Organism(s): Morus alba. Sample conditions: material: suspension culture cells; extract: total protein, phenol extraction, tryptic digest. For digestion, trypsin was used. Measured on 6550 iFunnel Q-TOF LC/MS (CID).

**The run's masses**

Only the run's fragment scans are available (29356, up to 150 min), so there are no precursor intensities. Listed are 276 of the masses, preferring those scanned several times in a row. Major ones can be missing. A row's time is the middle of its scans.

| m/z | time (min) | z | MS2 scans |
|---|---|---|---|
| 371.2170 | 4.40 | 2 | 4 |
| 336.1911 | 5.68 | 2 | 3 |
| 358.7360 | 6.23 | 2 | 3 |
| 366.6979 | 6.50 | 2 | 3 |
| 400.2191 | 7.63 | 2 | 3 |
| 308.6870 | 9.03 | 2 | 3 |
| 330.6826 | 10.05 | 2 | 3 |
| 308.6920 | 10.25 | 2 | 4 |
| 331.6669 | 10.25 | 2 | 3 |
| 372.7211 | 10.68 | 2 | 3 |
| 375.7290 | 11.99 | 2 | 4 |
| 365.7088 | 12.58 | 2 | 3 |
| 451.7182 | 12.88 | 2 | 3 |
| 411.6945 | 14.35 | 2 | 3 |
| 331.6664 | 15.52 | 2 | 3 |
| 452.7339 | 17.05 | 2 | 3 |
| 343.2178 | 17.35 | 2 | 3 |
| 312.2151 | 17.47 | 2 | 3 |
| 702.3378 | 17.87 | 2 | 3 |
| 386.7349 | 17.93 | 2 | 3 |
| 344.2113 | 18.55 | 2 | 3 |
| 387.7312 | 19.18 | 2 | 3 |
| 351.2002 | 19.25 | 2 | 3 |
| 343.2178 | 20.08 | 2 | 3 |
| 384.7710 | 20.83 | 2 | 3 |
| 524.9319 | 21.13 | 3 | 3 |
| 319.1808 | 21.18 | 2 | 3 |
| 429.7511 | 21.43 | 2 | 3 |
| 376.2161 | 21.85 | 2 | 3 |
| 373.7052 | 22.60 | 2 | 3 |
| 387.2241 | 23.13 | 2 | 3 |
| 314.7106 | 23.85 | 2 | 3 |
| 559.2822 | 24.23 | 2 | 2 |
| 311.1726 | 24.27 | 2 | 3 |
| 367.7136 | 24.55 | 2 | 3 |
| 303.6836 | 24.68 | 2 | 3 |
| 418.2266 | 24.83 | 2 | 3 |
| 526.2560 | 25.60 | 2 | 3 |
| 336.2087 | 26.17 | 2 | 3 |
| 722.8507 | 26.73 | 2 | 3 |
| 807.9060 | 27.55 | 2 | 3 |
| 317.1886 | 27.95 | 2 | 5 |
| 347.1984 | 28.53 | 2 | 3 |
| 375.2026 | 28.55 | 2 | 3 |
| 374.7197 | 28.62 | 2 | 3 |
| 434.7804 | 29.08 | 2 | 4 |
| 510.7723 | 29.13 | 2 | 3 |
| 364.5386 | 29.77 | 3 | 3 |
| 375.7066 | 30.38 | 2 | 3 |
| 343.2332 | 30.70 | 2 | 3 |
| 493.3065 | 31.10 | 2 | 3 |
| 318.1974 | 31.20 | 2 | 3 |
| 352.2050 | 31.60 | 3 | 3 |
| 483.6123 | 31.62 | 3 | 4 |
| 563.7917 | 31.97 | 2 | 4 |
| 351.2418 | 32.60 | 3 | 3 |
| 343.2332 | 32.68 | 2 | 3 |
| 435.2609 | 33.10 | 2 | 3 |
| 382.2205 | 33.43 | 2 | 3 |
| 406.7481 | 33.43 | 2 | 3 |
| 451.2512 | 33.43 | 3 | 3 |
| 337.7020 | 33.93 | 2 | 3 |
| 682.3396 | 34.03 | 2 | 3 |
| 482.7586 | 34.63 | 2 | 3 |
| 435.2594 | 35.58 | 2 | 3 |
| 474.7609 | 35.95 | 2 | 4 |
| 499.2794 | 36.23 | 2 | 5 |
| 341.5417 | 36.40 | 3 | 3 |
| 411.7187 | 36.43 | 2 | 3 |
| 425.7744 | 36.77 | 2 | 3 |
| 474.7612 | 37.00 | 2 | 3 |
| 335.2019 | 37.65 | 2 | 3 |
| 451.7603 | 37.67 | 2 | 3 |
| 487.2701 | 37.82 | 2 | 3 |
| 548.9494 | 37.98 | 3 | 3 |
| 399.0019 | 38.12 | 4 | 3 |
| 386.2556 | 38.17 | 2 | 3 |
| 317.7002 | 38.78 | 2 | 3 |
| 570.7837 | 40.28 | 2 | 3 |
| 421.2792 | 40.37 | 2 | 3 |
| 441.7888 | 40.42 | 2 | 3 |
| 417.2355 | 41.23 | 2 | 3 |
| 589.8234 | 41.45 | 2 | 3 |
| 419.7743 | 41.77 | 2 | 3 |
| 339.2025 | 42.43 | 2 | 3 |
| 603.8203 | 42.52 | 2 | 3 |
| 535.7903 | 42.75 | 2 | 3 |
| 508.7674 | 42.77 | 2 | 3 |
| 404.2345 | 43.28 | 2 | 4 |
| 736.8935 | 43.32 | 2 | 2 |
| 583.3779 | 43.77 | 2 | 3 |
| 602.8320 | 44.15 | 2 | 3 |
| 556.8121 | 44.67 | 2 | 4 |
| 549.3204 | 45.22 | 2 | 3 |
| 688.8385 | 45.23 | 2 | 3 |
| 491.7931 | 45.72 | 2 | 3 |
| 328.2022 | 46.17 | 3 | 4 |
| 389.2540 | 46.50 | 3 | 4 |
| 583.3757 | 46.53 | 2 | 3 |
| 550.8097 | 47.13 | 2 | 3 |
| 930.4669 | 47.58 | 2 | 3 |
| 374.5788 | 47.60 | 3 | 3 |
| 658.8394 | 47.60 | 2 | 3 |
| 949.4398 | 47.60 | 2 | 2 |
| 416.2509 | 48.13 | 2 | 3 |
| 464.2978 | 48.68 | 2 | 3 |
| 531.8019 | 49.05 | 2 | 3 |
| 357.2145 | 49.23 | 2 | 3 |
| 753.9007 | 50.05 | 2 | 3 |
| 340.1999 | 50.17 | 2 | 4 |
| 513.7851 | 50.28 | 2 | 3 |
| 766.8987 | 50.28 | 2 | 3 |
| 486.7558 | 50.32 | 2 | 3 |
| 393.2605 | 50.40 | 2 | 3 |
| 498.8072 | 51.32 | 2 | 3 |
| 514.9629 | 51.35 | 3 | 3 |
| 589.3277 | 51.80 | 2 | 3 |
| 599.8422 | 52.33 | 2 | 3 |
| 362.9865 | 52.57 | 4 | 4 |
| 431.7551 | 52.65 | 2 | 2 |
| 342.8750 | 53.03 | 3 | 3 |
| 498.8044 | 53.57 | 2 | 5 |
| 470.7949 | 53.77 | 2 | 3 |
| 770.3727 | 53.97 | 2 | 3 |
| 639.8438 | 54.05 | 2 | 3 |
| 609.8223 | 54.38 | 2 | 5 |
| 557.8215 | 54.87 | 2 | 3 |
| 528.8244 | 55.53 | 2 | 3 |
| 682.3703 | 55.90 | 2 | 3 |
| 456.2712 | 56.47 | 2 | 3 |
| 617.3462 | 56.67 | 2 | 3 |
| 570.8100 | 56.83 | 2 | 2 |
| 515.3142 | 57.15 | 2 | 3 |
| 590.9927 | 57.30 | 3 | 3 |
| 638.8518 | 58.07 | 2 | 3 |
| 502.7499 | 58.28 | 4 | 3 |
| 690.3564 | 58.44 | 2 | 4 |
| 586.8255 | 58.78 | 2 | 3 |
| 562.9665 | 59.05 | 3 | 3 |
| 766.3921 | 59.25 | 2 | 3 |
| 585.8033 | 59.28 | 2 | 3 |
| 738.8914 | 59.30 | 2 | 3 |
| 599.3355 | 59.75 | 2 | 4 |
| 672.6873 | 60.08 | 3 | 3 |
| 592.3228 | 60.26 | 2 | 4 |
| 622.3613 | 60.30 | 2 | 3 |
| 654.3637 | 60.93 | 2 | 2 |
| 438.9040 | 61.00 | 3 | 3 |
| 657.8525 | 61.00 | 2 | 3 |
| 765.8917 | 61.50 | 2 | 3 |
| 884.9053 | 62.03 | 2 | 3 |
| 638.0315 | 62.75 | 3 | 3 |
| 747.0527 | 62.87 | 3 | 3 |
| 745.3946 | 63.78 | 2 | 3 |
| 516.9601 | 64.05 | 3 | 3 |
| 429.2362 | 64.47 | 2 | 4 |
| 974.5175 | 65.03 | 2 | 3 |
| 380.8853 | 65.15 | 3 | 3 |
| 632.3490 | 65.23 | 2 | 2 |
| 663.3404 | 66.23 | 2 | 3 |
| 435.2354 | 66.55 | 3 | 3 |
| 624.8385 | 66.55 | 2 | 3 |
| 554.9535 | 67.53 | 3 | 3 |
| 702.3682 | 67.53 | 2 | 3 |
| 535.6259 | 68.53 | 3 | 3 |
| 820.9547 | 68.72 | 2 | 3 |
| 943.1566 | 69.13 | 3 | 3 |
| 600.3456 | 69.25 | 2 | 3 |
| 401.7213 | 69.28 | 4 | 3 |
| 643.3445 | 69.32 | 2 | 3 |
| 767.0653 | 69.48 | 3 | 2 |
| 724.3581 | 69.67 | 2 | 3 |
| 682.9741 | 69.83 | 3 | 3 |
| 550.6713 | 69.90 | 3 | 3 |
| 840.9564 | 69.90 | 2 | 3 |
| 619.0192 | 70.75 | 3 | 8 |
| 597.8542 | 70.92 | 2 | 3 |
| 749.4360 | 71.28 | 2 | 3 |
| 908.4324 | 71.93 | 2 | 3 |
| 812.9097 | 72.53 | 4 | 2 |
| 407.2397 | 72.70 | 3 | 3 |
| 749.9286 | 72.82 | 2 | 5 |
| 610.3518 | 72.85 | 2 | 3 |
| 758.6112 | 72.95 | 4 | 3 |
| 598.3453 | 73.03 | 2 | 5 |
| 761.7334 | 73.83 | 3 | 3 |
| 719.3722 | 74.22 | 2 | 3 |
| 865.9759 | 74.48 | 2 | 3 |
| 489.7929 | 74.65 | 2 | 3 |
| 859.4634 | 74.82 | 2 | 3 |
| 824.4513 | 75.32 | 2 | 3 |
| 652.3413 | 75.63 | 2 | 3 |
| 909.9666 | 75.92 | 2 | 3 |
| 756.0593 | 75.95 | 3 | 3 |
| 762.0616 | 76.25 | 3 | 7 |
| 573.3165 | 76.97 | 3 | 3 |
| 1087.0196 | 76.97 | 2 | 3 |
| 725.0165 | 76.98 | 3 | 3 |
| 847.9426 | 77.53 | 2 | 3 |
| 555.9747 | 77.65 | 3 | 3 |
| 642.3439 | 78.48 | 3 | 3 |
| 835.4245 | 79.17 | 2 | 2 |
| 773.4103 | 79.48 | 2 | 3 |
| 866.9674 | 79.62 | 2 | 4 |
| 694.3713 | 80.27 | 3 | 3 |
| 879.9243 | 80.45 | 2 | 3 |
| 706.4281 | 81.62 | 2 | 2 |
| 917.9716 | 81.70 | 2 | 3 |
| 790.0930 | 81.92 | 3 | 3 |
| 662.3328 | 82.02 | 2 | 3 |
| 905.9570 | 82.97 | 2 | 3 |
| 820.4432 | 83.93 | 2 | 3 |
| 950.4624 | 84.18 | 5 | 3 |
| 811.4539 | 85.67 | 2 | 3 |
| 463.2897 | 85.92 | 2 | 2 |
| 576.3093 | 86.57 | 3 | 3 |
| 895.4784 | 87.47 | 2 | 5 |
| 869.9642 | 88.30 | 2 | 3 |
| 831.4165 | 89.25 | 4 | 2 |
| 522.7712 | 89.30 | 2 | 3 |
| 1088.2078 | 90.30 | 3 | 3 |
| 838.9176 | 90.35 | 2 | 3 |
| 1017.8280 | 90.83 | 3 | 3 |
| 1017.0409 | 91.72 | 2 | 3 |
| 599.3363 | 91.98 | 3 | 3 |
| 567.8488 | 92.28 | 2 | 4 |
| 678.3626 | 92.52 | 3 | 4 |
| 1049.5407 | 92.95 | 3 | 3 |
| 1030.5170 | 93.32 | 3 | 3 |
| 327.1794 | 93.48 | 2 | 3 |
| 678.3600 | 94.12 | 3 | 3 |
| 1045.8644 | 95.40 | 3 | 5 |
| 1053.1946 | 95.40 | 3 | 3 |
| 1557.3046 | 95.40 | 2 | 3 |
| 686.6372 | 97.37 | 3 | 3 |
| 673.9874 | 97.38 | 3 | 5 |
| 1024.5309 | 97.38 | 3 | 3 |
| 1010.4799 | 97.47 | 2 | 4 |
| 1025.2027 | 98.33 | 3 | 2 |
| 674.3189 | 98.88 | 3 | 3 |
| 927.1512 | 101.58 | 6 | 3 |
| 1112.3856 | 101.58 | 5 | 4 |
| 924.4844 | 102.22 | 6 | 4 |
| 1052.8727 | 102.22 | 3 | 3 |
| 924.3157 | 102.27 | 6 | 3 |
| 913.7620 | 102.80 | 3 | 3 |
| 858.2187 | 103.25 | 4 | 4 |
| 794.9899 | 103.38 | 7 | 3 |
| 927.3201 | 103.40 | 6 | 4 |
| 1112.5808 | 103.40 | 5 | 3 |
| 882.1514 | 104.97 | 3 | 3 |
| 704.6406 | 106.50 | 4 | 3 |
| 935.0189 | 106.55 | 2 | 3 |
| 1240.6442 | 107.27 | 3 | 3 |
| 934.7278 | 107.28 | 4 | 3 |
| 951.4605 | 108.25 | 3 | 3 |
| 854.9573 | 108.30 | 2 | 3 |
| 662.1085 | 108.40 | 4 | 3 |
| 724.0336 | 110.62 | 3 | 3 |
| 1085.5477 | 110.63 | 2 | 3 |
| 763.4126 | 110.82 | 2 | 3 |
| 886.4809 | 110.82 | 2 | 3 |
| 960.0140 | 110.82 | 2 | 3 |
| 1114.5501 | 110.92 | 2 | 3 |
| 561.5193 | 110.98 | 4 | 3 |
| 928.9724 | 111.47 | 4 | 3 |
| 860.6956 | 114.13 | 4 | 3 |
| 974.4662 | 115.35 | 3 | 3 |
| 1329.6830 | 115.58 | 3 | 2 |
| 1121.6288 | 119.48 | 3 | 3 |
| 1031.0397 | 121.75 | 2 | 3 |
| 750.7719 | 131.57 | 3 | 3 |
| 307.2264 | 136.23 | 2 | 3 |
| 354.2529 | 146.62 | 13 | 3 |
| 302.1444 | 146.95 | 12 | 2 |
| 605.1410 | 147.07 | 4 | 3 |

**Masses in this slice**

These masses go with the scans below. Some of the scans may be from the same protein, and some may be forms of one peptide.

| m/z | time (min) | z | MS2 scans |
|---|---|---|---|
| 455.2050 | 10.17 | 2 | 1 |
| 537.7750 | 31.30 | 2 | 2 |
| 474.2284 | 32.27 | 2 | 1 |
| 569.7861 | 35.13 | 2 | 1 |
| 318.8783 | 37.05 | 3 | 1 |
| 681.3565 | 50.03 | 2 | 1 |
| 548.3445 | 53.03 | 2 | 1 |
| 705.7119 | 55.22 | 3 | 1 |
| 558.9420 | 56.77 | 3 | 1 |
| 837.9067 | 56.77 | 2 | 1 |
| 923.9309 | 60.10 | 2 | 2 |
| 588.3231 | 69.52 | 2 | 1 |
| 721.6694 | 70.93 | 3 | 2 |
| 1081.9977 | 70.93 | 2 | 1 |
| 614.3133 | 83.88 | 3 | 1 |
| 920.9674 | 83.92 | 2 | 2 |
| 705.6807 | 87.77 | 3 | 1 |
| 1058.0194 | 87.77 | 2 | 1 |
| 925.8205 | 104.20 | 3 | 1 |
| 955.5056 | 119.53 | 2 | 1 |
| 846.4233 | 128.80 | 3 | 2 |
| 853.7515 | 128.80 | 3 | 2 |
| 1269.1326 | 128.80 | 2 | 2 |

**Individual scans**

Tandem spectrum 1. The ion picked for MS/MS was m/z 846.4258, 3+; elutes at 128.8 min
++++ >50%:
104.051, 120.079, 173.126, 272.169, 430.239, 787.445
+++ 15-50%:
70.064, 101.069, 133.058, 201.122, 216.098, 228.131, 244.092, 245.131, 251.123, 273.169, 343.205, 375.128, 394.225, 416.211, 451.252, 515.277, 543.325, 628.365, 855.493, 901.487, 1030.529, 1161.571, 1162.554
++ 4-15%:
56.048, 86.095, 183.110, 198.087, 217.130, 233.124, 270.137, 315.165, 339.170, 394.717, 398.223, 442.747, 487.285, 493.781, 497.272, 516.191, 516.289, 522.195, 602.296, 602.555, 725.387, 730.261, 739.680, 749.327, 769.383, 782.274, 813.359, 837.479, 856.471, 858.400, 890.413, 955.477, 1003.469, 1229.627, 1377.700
Possible sequences: {"SLSQVLNLMDQFMENPFLSAPR": "99%"}
Fragment ions: 272.169 = y2 +PR, 343.205 = y3 +A, 430.239 = y4 +S, 543.325 = y5 +L, 787.445 = y7 +PF, 394.225 = y7^2+, 901.487 = y8 +N, 451.252 = y8^2+, 1030.529 = y9 +E, 1161.571 = y10 +M, 201.122 = b2 +SL, 416.211 = b4 +SQ, 515.277 = b5 +V, 628.365 = b6 +L, 855.493 = b8 +NL, 1229.627 = b11 +MDQ, 1003.469 = y17-NH3^2+, 183.110 = b2-H2O, 497.272 = b5-H2O, 725.387 = b7-NH3, 837.479 = b8-H2O, 173.126 = a2, 487.285 = a5, 198.087 = internal SQ-H2O, 216.098 = internal SQ, 228.131 = internal QV, 244.092 = internal DQ, 245.131 = internal LM, 315.165 = internal SQV, 70.064 = immonium P, 86.095 = immonium L/I, 101.069 = immonium Q, 104.051 = immonium M, 120.079 = immonium F

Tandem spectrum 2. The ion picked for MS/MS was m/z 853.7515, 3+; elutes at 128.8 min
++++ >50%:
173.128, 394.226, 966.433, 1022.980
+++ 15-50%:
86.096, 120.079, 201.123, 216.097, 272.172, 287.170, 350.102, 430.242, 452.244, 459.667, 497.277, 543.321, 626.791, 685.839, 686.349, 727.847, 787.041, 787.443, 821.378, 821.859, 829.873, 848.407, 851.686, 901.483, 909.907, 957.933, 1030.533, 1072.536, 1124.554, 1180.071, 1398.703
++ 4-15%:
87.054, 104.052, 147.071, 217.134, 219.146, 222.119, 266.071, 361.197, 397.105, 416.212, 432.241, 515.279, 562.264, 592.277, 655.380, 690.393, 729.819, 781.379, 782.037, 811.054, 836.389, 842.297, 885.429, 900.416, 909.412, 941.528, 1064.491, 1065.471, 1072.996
Compared with scan 1, the neutral mass is about 21.98 Da heavier. The peaks in common include scan 1's b5, y2, y4, y5, y7, y7^2+, y8 and y9.
Possible sequences: {"SLSQVLNLMDQFMENPFLSAPR + a sodium ion in place of a proton (+21.982 Da) (site open)": "90%"}
Fragment ions: 272.172 = y2 +PR, 430.242 = y4 +SA, 543.321 = y5 +L, 690.393 = y6 +F, 787.443 = y7 +P, 394.226 = y7^2+, 901.483 = y8 +N, 1030.533 = y9 +E, 909.412 = y15^2+, 966.433 = y16^2+ +N, 1022.980 = y17^2+ +L, 1072.536 = y18^2+ +V, 1180.071 = y20^2+ +SQ, 787.041 = y20^3+, 201.123 = b2 +SL, 416.212 = b4 +SQ, 515.279 = b5 +V, 900.416 = y15-H2O^2+, 957.933 = y16-NH3^2+, 497.277 = b5-H2O, 173.128 = a2, 216.097 = internal SQ, 266.071 = internal D[+21.9819]Q, 86.096 = immonium L/I, 87.054 = immonium N, 104.052 = immonium M, 120.079 = immonium F

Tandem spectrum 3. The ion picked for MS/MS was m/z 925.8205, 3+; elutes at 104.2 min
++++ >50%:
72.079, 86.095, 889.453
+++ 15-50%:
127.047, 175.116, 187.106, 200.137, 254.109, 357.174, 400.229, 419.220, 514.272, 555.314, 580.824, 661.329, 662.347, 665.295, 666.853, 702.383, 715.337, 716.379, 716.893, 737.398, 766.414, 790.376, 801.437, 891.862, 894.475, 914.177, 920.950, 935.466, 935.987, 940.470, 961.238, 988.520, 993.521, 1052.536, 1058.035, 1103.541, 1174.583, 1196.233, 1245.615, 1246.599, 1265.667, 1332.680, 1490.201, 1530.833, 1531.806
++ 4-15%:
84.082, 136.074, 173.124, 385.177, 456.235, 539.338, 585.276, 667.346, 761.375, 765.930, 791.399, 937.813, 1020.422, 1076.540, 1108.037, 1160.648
Possible sequences: {"DVLNILHNLQGDVVAADVVEFNPQR": "99%"}
Fragment ions: 175.116 = y1 +R, 400.229 = y3 +PQ, 514.272 = y4 +N, 661.329 = y5 +F, 790.376 = y6 +E, 889.453 = y7 +V, 988.520 = y8 +V, 1103.541 = y9 +D, 1174.583 = y10 +A, 1245.615 = y11 +A, 555.314 = b5, 1160.648 = b10, 580.824 = b10^2+, 1332.680 = b12 +GD, 666.853 = b12^2+, 716.379 = b13^2+ +V, 1530.833 = b14 +V, 765.930 = b14^2+, 801.437 = b15^2+ +A, 894.475 = b17^2+ +AD, 993.521 = b19^2+ +VV, 187.106 = a2, 357.174 = internal VAAD, 72.079 = immonium V, 86.095 = immonium L/I

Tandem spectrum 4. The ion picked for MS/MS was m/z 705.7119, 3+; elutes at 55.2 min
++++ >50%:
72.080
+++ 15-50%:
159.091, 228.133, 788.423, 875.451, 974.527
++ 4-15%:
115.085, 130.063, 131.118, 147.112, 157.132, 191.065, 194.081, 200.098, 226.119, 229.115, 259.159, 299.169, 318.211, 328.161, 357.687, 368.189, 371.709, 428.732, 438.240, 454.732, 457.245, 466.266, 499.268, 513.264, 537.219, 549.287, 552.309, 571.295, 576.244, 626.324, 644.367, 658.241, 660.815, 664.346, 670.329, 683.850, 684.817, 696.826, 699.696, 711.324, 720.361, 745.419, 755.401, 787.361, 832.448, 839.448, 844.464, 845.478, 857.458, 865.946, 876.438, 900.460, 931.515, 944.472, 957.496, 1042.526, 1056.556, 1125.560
Possible sequences: unknown

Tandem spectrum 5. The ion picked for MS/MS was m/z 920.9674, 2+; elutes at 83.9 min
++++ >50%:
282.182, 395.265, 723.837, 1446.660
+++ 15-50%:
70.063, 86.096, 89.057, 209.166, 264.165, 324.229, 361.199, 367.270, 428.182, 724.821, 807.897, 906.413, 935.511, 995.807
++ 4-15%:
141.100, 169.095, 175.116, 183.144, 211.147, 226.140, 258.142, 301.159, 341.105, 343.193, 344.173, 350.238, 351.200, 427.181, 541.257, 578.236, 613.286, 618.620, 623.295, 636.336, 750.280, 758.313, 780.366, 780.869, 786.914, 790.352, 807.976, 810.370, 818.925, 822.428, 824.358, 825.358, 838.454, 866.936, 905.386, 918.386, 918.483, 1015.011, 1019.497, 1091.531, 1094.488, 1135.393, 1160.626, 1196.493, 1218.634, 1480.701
Possible sequences: {"APILPTNDLPADFDWR": "99%"}
Fragment ions: 175.116 = y1 +R, 361.199 = y2 +W, 623.295 = y4 +FD, 906.413 = y7 +PAD, 1019.497 = y8 +L, 1446.660 = y12, 723.837 = y12^2+, 780.366 = y13^2+ +L, 169.095 = b2 +AP, 282.182 = b3 +I, 395.265 = b4 +L, 822.428 = b8, 935.511 = b9 +L, 1218.634 = b12 +PAD, 344.173 = y2-NH3, 918.483 = b9-NH3, 141.100 = a2, 367.270 = a4, 324.229 = internal PIL, 541.257 = internal PTNDL, 70.063 = immonium P, 86.096 = immonium L/I, 780.869 = y13^2+ iso1

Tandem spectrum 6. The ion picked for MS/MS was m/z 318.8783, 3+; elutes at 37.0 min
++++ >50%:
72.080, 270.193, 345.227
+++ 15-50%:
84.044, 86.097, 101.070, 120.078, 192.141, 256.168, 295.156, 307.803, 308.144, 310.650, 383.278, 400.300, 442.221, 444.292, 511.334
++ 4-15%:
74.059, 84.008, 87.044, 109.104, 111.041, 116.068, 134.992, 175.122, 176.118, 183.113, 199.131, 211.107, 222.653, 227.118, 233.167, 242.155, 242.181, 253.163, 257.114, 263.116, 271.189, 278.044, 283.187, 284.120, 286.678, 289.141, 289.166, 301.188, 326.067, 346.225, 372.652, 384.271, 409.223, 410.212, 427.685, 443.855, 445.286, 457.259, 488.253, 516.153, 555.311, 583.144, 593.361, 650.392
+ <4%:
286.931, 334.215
Possible sequences: {"RLLQVGIR": "99%"}
Fragment ions: 175.122 = y1 +R, 345.227 = y3 +GI, 444.292 = y4 +V, 222.653 = y4^2+, 286.678 = y5^2+ +Q, 270.193 = b2 +RL, 383.278 = b3 +L, 192.141 = b3^2+, 511.334 = b4 +Q, 256.168 = b4^2+, 334.215 = b6^2+ +VG, 253.163 = b2-NH3, 650.392 = b6-NH3, 72.080 = immonium V, 84.044 = immonium Q-NH3, 86.097 = immonium L/I, 101.070 = immonium Q

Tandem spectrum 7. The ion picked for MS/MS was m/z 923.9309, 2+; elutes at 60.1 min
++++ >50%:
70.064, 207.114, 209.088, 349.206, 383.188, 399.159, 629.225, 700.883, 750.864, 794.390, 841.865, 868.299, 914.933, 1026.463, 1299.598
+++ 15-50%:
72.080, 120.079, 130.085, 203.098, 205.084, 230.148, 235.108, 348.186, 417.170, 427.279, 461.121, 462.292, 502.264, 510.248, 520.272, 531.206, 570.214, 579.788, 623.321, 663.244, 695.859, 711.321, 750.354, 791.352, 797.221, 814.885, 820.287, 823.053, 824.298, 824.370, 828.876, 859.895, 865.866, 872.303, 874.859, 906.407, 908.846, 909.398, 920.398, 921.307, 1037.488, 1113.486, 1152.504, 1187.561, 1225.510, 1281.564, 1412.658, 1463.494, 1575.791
Possible sequences: {"EAFSLFDKDGDGCITTK": "99%"}
Fragment ions: 349.206 = y3 +TTK, 462.292 = y4 +I, 909.398 = y9, 1037.488 = y10 +K, 1152.504 = y11 +D, 1299.598 = y12 +F, 1412.658 = y13 +L, 750.354 = y14^2+ +S, 130.085 = y1-NH3, 230.148 = y2-H2O, 510.248 = y10-H2O^2+, 1281.564 = y12-H2O, 814.885 = y15-H2O^2+, 417.170 = b4-H2O, 791.352 = b15-H2O^2+, 841.865 = b16-H2O^2+, 914.933 = p-H2O^2+, 120.079 = immonium F

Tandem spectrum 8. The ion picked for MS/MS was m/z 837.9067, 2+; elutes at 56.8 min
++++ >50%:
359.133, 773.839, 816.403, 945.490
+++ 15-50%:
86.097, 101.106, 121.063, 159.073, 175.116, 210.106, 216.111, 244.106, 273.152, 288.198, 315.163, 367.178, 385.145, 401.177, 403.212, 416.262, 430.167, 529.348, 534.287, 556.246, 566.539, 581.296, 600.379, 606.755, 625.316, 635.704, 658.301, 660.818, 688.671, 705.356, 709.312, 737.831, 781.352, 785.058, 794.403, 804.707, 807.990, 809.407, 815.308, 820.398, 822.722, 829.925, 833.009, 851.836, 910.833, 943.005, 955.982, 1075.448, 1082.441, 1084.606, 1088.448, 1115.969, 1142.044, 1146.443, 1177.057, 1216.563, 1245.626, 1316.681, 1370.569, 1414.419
Possible sequences: {"GWDAK[+43.0058]ETDEALQLR": "90%"}
Fragment ions: 175.116 = y1 +R, 288.198 = y2 +L, 416.262 = y3 +Q, 529.348 = y4 +L, 600.379 = y5 +A, 945.490 = y8 +TDE, 1245.626 = y10 +K[+43.0058]E, 1316.681 = y11 +A, 809.407 = y13^2+ +WD, 244.106 = b2 +GW, 359.133 = b3 +D, 430.167 = b4 +A, 1075.448 = b9, 1146.443 = b10 +A, 1370.569 = b12-NH3, 216.111 = a2, 86.097 = immonium L/I

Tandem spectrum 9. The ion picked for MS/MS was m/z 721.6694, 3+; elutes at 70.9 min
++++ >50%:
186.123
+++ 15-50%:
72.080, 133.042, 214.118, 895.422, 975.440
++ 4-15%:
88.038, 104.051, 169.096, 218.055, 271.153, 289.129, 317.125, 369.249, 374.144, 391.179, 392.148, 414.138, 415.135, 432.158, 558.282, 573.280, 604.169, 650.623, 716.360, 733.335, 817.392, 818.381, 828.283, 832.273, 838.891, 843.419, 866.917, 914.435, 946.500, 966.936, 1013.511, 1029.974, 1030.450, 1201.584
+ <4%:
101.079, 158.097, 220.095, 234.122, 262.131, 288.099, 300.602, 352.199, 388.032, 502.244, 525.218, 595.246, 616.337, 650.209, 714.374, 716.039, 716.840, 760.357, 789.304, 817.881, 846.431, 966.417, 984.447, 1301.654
Possible sequences: {"NVC[+57.0215]GVDSMVSTVAALHMEDK": "99%"}
Fragment ions: 391.179 = y3 +EDK, 843.419 = y7, 914.435 = y8 +A, 1013.511 = y9 +V, 1201.584 = y11 +ST, 716.360 = y13^2+ +MV, 817.392 = y15^2+ +DS, 866.917 = y16^2+ +V, 895.422 = y17^2+ +G, 975.440 = y18^2+ +C[+57.0215], 214.118 = b2 +NV, 374.144 = b3 +C[+57.0215], 966.936 = y18-NH3^2+, 414.138 = b4-NH3, 186.123 = a2, 317.125 = internal VC[+57.0215]G, 72.080 = immonium V, 88.038 = immonium D, 104.051 = immonium M, 133.042 = immonium C(cam)

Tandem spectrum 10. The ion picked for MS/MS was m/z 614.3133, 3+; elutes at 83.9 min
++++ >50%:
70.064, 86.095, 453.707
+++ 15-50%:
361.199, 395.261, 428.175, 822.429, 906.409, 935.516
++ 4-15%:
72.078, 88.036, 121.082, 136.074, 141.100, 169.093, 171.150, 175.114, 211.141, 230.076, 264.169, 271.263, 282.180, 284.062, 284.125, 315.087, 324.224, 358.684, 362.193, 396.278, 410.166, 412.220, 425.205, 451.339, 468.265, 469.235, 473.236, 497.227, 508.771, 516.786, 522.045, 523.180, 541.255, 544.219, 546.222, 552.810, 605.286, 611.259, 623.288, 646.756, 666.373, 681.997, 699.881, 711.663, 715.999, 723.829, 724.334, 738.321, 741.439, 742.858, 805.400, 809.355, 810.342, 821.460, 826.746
The same neutral mass as scan 5, in a different charge state and at about the same time. The peaks in common include that scan's b3, b4, b8, b9, y2, y4, y7 and y12^2+.
Possible sequences: {"APILPTNDLPADFDWR": "99%"}
Fragment ions: 361.199 = y2 +WR, 623.288 = y4 +FD, 738.321 = y5 +D, 809.355 = y6 +A, 906.409 = y7 +P, 453.707 = y7^2+, 723.829 = y12^2+, 282.180 = b3 +API, 395.261 = b4 +L, 822.429 = b8, 935.516 = b9 +L, 605.286 = y4-H2O, 264.169 = b3-H2O, 805.400 = b8-NH3, 141.100 = a2, 211.141 = internal PI, 230.076 = internal ND, 284.125 = internal PAD, 428.175 = internal PTND, 541.255 = internal PTNDL, 546.222 = internal PADFD, 70.064 = immonium P, 86.095 = immonium L/I, 724.334 = y12^2+ iso1

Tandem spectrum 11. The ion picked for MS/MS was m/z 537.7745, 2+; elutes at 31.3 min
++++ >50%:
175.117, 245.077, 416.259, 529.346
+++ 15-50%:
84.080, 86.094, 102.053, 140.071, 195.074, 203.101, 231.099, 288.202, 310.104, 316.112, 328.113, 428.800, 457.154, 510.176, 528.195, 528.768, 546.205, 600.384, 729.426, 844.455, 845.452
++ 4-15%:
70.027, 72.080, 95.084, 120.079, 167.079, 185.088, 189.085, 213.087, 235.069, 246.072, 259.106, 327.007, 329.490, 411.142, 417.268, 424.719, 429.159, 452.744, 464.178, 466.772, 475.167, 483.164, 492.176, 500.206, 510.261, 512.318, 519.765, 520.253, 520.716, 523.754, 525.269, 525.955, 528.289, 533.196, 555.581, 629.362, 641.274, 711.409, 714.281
Against scan 8, the neutral mass is about 600.26 Da lighter. Shared peaks include that scan's y1, y2, y3, y4 and y5.
Possible sequences: {"ETDEALQLR": "99%"}
Fragment ions: 175.117 = y1 +R, 288.202 = y2 +L, 416.259 = y3 +Q, 529.346 = y4 +L, 600.384 = y5 +A, 729.426 = y6 +E, 844.455 = y7 +D, 231.099 = b2 +ET, 475.167 = b4 +DE, 546.205 = b5 +A, 512.318 = y4-NH3, 711.409 = y6-H2O, 213.087 = b2-H2O, 328.113 = b3-H2O, 457.154 = b4-H2O, 528.195 = b5-H2O, 641.274 = b6-H2O, 102.053 = a1, 203.101 = a2, 528.768 = p-H2O^2+, 245.077 = internal DE, 316.112 = internal DEA, 845.452 = y7 iso1

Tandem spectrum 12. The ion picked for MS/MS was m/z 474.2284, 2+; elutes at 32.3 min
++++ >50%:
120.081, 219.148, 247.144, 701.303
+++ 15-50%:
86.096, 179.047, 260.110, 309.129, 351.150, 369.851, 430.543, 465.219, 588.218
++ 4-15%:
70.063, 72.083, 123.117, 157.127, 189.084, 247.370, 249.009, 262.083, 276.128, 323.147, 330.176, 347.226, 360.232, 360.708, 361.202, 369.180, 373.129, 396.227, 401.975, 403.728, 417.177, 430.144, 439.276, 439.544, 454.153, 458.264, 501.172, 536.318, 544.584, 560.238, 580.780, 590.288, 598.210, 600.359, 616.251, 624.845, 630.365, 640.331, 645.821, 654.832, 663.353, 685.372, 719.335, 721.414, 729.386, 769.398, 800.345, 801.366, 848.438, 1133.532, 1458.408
Possible sequences: {"FVLSAGHGC[+57.0215]": "85%"}
Fragment ions: 179.047 = y1 +C[+57.0215], 373.129 = y3 +HG, 430.144 = y4 +G, 588.218 = y6 +SA, 701.303 = y7 +L, 351.150 = y7^2+, 247.144 = b2 +FV, 360.232 = b3 +L, 769.398 = b8, 219.148 = a2, 465.219 = p-H2O^2+, 323.147 = internal AGHG, 72.083 = immonium V, 86.096 = immonium L/I, 120.081 = immonium F

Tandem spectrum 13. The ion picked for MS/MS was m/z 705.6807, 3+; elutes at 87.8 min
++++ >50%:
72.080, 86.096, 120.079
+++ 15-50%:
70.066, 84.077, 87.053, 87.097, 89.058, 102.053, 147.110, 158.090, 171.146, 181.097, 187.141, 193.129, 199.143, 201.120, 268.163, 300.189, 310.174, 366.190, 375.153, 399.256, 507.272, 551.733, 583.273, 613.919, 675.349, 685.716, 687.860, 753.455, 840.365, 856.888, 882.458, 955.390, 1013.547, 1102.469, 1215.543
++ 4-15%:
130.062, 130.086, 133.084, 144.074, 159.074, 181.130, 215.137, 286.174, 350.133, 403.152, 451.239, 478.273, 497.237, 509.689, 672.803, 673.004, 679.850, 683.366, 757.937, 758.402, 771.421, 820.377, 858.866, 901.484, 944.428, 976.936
Possible sequences: {"VVSLVSWELFDEQSDAYK": "99%"}
Fragment ions: 147.110 = y1 +K, 310.174 = y2 +Y, 583.273 = y5 +SDA, 840.365 = y7 +EQ, 955.390 = y8 +D, 1102.469 = y9 +F, 551.733 = y9^2+, 1215.543 = y10 +L, 672.803 = y11^2+ +E, 199.143 = b2 +VV, 286.174 = b3 +S, 399.256 = b4 +L, 1013.547 = b9, 130.086 = y1-NH3, 181.130 = b2-H2O, 268.163 = b3-H2O, 882.458 = b8-H2O, 171.146 = a2, 201.120 = internal SL, 300.189 = internal VSL, 350.133 = internal DAY, 72.080 = immonium V, 86.096 = immonium L/I, 102.053 = immonium E, 120.079 = immonium F

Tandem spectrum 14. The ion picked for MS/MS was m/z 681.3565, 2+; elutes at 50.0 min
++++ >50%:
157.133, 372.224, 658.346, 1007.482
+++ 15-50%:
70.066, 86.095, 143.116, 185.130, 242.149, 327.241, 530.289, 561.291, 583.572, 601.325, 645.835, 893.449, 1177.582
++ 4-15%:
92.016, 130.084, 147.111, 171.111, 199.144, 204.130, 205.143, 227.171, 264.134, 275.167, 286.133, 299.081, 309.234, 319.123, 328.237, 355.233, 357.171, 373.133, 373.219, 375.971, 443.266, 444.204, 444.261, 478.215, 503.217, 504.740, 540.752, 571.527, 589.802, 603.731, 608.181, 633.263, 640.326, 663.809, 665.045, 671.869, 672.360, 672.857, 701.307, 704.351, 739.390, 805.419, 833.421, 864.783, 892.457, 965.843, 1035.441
Possible sequences: {"AIGIN[+0.9840]SFGASAPAGK": "99%"}
Fragment ions: 147.111 = y1 +K, 204.130 = y2 +G, 275.167 = y3 +A, 372.224 = y4 +P, 443.266 = y5 +A, 530.289 = y6 +S, 601.325 = y7 +A, 658.346 = y8 +G, 805.419 = y9 +F, 892.457 = y10 +S, 1007.482 = y11 +N[+0.9840], 1177.582 = y13 +GI, 645.835 = y14^2+ +I, 185.130 = b2 +AI, 242.149 = b3 +G, 355.233 = b4 +I, 704.351 = b7 +N[+0.9840]SF, 130.084 = y1-NH3, 640.326 = y8-H2O, 157.133 = a2, 672.360 = p-H2O^2+, 143.116 = internal IG-CO, 171.111 = internal IG, 70.066 = immonium P, 86.095 = immonium L/I, 672.857 = p-H2O^2+ iso1

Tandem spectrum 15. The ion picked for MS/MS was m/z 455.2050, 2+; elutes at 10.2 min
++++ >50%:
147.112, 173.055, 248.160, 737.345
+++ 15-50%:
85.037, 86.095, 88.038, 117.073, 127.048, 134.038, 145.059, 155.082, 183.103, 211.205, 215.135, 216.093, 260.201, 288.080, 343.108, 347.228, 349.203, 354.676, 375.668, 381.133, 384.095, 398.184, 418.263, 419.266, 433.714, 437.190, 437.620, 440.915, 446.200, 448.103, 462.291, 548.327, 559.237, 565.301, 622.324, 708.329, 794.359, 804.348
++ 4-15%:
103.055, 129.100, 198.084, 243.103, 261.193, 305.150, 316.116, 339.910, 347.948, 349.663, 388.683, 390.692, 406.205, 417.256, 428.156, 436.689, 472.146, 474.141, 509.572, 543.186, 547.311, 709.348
Possible sequences: {"DGDGCITTK": "99%"}
Fragment ions: 147.112 = y1 +K, 248.160 = y2 +T, 349.203 = y3 +T, 462.291 = y4 +I, 565.301 = y5 +C, 622.324 = y6 +G, 737.345 = y7 +D, 794.359 = y8 +G, 173.055 = b2 +DG, 288.080 = b3 +D, 129.100 = y1-H2O, 388.683 = y8-H2O^2+, 543.186 = b6-H2O, 88.038 = a1, 145.059 = a2, 446.200 = p-H2O^2+, 86.095 = immonium L/I

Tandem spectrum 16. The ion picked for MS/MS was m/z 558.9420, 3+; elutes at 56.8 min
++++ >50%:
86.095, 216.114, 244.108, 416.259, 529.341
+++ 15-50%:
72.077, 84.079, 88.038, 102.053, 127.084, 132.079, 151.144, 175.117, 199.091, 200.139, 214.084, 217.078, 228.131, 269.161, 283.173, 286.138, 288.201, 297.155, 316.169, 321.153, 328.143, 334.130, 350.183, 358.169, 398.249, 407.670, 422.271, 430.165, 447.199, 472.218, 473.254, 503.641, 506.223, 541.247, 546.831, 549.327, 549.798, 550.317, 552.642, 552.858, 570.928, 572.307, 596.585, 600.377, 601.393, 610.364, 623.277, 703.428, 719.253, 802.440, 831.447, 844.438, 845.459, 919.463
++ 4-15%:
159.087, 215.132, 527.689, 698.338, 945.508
Same neutral mass as scan 8, in a different charge state and at about the same time. Shared peaks include that scan's b2, b4, y1, y2, y3, y4, y5 and y8.
Possible sequences: {"GWDAK[+43.0058]ETDEALQLR": "90%"}
Fragment ions: 175.117 = y1 +R, 288.201 = y2 +L, 416.259 = y3 +Q, 529.341 = y4 +L, 600.377 = y5 +A, 844.438 = y7 +DE, 945.508 = y8 +T, 473.254 = y8^2+, 244.108 = b2 +GW, 430.165 = b4 +DA, 398.249 = y3-H2O, 407.670 = b7-NH3^2+, 216.114 = a2, 358.169 = internal DAK[+43.0058], 86.095 = immonium L/I, 88.038 = immonium D, 102.053 = immonium E

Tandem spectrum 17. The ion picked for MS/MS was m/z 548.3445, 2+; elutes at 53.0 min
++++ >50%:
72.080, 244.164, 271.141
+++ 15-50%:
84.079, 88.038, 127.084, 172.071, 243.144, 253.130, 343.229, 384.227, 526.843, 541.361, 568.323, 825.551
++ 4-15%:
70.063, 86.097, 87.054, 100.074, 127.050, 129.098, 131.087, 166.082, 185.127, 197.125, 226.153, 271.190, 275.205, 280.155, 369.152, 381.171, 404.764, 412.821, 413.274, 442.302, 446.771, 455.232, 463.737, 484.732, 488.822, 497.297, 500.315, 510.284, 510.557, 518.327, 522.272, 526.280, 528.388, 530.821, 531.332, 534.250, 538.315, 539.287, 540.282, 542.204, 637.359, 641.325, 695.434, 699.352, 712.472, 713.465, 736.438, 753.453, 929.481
Possible sequences: {"NGVLK[+43.0058]VVVPK": "90%"}
Fragment ions: 244.164 = y2 +PK, 343.229 = y3 +V, 442.302 = y4 +V, 541.361 = y5 +V, 271.190 = y5^2+, 712.472 = y6 +K[+43.0058], 825.551 = y7 +L, 413.274 = y7^2+, 172.071 = b2 +NG, 271.141 = b3 +V, 384.227 = b4 +L, 753.453 = b7 +K[+43.0058]VV, 226.153 = y2-H2O, 695.434 = y6-NH3, 404.764 = y7-NH3^2+, 253.130 = b3-H2O, 637.359 = b6-NH3, 736.438 = b7-NH3, 87.054 = a1, 243.144 = a3, 70.063 = immonium P, 72.080 = immonium V, 84.079 = immonium K-NH3, 86.097 = immonium L/I

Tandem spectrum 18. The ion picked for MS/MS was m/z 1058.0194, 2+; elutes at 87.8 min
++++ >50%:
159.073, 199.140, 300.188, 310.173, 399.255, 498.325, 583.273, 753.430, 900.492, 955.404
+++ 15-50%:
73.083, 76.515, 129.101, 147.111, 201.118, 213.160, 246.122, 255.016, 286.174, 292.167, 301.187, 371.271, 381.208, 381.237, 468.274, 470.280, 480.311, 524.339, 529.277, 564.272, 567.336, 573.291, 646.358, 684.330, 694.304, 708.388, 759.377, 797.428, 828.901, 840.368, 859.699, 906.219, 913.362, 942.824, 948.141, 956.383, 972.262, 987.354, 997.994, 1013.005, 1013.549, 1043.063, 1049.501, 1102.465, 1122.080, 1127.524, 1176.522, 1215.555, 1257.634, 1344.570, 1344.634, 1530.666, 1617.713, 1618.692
The same neutral mass as scan 13, at another charge and at about the same time. The peaks in common include that scan's b9, y1, y2, y5, y7, y8, y9 and y10.
Possible sequences: {"VVSLVSWELFDEQSDAYK": "99%"}
Fragment ions: 147.111 = y1 +K, 310.173 = y2 +Y, 381.208 = y3 +A, 583.273 = y5 +SD, 840.368 = y7 +EQ, 955.404 = y8 +D, 1102.465 = y9 +F, 1215.555 = y10 +L, 1344.570 = y11 +E, 1530.666 = y12 +W, 1617.713 = y13 +S, 199.140 = b2 +VV, 286.174 = b3 +S, 399.255 = b4 +L, 498.325 = b5 +V, 900.492 = b8 +SWE, 1013.549 = b9 +L, 129.101 = y1-H2O, 694.304 = y6-NH3, 480.311 = b5-H2O, 567.336 = b6-H2O, 753.430 = b7-H2O, 1257.634 = b11-H2O, 1049.501 = p-NH3^2+, 300.188 = internal VSL

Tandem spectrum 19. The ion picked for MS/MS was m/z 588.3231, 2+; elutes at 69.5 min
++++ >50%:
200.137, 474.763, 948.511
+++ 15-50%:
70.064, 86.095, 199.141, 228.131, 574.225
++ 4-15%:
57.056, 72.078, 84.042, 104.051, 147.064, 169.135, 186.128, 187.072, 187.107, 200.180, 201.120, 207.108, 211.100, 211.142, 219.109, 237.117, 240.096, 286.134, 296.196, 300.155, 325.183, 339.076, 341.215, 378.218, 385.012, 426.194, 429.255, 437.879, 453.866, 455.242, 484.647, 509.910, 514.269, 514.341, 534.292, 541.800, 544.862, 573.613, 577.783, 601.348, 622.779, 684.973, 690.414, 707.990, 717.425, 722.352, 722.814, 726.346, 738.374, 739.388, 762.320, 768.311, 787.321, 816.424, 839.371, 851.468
Possible sequences: {"NLPIDITFSR": "85%"}
Fragment ions: 738.374 = y6, 851.468 = y7 +I, 948.511 = y8 +P, 474.763 = y8^2+, 228.131 = b2 +NL, 325.183 = b3 +P, 200.137 = a2, 211.142 = internal LP, 70.064 = immonium P, 86.095 = immonium L/I

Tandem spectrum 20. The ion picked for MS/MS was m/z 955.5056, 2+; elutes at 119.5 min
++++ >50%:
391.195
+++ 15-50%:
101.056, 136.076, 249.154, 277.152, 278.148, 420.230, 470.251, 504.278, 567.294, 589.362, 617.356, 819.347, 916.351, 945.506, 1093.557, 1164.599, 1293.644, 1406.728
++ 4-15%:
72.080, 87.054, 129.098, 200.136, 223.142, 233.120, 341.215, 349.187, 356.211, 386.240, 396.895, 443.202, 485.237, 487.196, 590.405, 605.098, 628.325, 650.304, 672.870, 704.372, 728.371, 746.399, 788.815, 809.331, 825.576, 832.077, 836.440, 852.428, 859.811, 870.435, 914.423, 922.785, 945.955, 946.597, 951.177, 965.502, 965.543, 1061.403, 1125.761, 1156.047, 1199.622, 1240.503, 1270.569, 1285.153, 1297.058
Possible sequences: unidentified

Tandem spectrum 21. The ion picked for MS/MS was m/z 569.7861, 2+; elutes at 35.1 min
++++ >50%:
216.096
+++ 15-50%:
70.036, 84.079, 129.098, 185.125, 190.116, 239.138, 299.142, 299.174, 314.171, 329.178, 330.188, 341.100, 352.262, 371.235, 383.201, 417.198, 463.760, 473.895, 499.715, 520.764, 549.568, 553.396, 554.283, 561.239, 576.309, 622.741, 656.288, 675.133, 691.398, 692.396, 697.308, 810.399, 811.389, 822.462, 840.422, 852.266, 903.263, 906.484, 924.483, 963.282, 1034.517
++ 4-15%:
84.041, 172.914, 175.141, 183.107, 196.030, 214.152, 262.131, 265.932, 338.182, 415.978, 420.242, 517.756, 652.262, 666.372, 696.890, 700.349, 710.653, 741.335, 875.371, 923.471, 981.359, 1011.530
Possible sequences: {"SQLLETEYR": "90%"}
Fragment ions: 338.182 = y2 +YR, 697.308 = y5 +ETE, 810.399 = y6 +L, 923.471 = y7 +L, 216.096 = b2 +SQ, 329.178 = b3 +L, 1034.517 = y8-NH3, 517.756 = y8-NH3^2+, 554.283 = b5-NH3

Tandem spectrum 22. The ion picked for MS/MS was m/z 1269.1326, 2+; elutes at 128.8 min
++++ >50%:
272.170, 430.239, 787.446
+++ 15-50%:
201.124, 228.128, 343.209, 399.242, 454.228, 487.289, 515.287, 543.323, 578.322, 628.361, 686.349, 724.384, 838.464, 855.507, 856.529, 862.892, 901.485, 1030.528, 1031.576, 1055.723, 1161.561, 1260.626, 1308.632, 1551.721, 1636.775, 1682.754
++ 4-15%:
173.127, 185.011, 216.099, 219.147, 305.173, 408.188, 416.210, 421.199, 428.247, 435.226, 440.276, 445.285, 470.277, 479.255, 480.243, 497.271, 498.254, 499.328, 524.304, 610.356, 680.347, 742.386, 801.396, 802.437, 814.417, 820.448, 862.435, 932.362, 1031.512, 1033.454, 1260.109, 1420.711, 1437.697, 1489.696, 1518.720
The same neutral mass as scan 1, at another charge and at about the same time. The peaks in common include that scan's y2, y3, y4, y5, y7, y8, y9 and y10.
Possible sequences: {"SLSQVLNLMDQFMENPFLSAPR": "99%"}
Fragment ions: 272.170 = y2 +PR, 343.209 = y3 +A, 430.239 = y4 +S, 543.323 = y5 +L, 787.446 = y7 +PF, 901.485 = y8 +N, 1030.528 = y9 +E, 1161.561 = y10 +M, 1308.632 = y11 +F, 1551.721 = y13 +DQ, 1682.754 = y14 +M, 201.124 = b2 +SL, 416.210 = b4 +SQ, 515.287 = b5 +V, 628.361 = b6 +L, 855.507 = b8 +NL, 1636.775 = b14, 497.271 = b5-H2O, 498.254 = b5-NH3, 610.356 = b6-H2O, 838.464 = b8-NH3, 1489.696 = b13-H2O, 173.127 = a2, 487.289 = a5, 1260.109 = p-H2O^2+, 1260.626 = p-NH3^2+, 216.099 = internal SQ, 428.247 = internal LSQV

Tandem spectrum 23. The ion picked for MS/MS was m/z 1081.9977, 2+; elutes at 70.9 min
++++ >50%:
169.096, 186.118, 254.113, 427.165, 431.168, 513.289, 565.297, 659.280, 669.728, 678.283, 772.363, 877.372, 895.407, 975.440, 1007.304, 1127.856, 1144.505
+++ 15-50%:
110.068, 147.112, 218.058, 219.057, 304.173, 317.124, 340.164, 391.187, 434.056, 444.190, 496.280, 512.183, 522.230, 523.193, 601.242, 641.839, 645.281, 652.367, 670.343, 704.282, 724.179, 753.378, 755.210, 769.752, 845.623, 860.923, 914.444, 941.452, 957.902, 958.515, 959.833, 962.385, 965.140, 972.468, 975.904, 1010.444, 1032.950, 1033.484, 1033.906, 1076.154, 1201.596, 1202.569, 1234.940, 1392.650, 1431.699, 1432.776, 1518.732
The same neutral mass as scan 9, at another charge and at about the same time. Shared peaks include scan 9's y3, y8, y11 and y18^2+.
Possible sequences: {"NVC[+57.0215]GVDSMVSTVAALHMEDK": "99%"}
Fragment ions: 147.112 = y1 +K, 391.187 = y3 +ED, 522.230 = y4 +M, 659.280 = y5 +H, 772.363 = y6 +L, 914.444 = y8 +AA, 1201.596 = y11 +STV, 1431.699 = y13 +MV, 1518.732 = y14 +S, 975.440 = y18^2+, 431.168 = b4, 641.839 = y12-H2O^2+

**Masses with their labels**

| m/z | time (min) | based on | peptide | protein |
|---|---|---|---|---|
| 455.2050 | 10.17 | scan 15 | DGDGCITTK | Calmodulin-related protein (W9SI08) |
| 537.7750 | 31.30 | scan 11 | ETDEALQLR | SHSP domain-containing protein (W9T1J8) |
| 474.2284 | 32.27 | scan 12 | FVLSAGHGC[+57.0215] | transketolase (W9RGS5) |
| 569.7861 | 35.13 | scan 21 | SQLLETEYR | CDK5RAP3-like protein (W9S802) |
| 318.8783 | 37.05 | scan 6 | RLLQVGIR | arginase (W9RJ66) |
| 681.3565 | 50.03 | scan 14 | AIGIN[+0.9840]SFGASAPAGK | transketolase (W9RGS5) |
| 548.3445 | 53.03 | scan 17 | NGVLK[+43.0058]VVVPK | SHSP domain-containing protein (W9T1J8) |
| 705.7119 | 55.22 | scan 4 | unlabelled | - |
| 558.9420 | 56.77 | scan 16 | GWDAK[+43.0058]ETDEALQLR | SHSP domain-containing protein (W9T1J8) |
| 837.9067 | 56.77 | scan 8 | GWDAK[+43.0058]ETDEALQLR | SHSP domain-containing protein (W9T1J8) |
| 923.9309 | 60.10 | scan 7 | EAFSLFDKDGDGCITTK | Calmodulin-related protein (W9SI08) |
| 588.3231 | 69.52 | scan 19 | NLPIDITFSR | CDK5RAP3-like protein (W9S802) |
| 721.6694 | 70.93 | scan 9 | NVC[+57.0215]GVDSMVSTVAALHMEDK | Cysteine proteinase 15A (W9S1N3) |
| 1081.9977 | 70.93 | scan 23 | NVC[+57.0215]GVDSMVSTVAALHMEDK | Cysteine proteinase 15A (W9S1N3) |
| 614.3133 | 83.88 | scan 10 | APILPTNDLPADFDWR | Cysteine proteinase 15A (W9S1N3) |
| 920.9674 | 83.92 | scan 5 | APILPTNDLPADFDWR | Cysteine proteinase 15A (W9S1N3) |
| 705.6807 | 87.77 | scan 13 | VVSLVSWELFDEQSDAYK | transketolase (W9RGS5) |
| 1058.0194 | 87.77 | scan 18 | VVSLVSWELFDEQSDAYK | transketolase (W9RGS5) |
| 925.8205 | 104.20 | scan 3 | DVLNILHNLQGDVVAADVVEFNPQR | arginase (W9RJ66) |
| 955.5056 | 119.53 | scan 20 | unlabelled | - |
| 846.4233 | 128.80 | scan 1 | SLSQVLNLMDQFMENPFLSAPR | SHSP domain-containing protein (W9T1J8) |
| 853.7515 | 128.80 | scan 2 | SLSQVLNLMDQFMENPFLSAPR with a sodium ion in place of a proton (+21.982 Da) (unlocalised) | SHSP domain-containing protein (W9T1J8) |
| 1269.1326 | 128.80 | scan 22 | SLSQVLNLMDQFMENPFLSAPR | SHSP domain-containing protein (W9T1J8) |

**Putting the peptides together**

- Scans 1, 2, 8, 11, 16, 17 and 22: 4 peptides of SHSP domain-containing protein (L484_001270, W9T1J8, Morus notabilis). These scans cover residues 88-109, 119-132 and 193-202 of its 217 residues.
- Scans 3 and 6: 2 peptides of arginase (L484_025588, W9RJ66, Morus notabilis). These scans cover residues 214-221 and 292-316 of its 340 residues.
- Scans 5, 9, 10 and 23: 2 peptides of Cysteine proteinase 15A (L484_019413, W9S1N3, Morus notabilis). These scans cover residues 127-142 and 348-367 of its 372 residues.
- Scans 7 and 15: 2 peptides of Calmodulin-related protein (L484_022525, W9SI08, Morus notabilis). These scans cover residues 15-31 of its 149 residues.
- Scans 12, 13, 14 and 18: 3 peptides of transketolase (L484_025582, W9RGS5, Morus notabilis). These scans cover residues 142-150, 663-680 and 712-726 of its 746 residues.
- Scans 19 and 21: 2 peptides of CDK5RAP3-like protein (L484_028045, W9S802, Morus notabilis). These scans cover residues 102-111 and 440-448 of its 614 residues.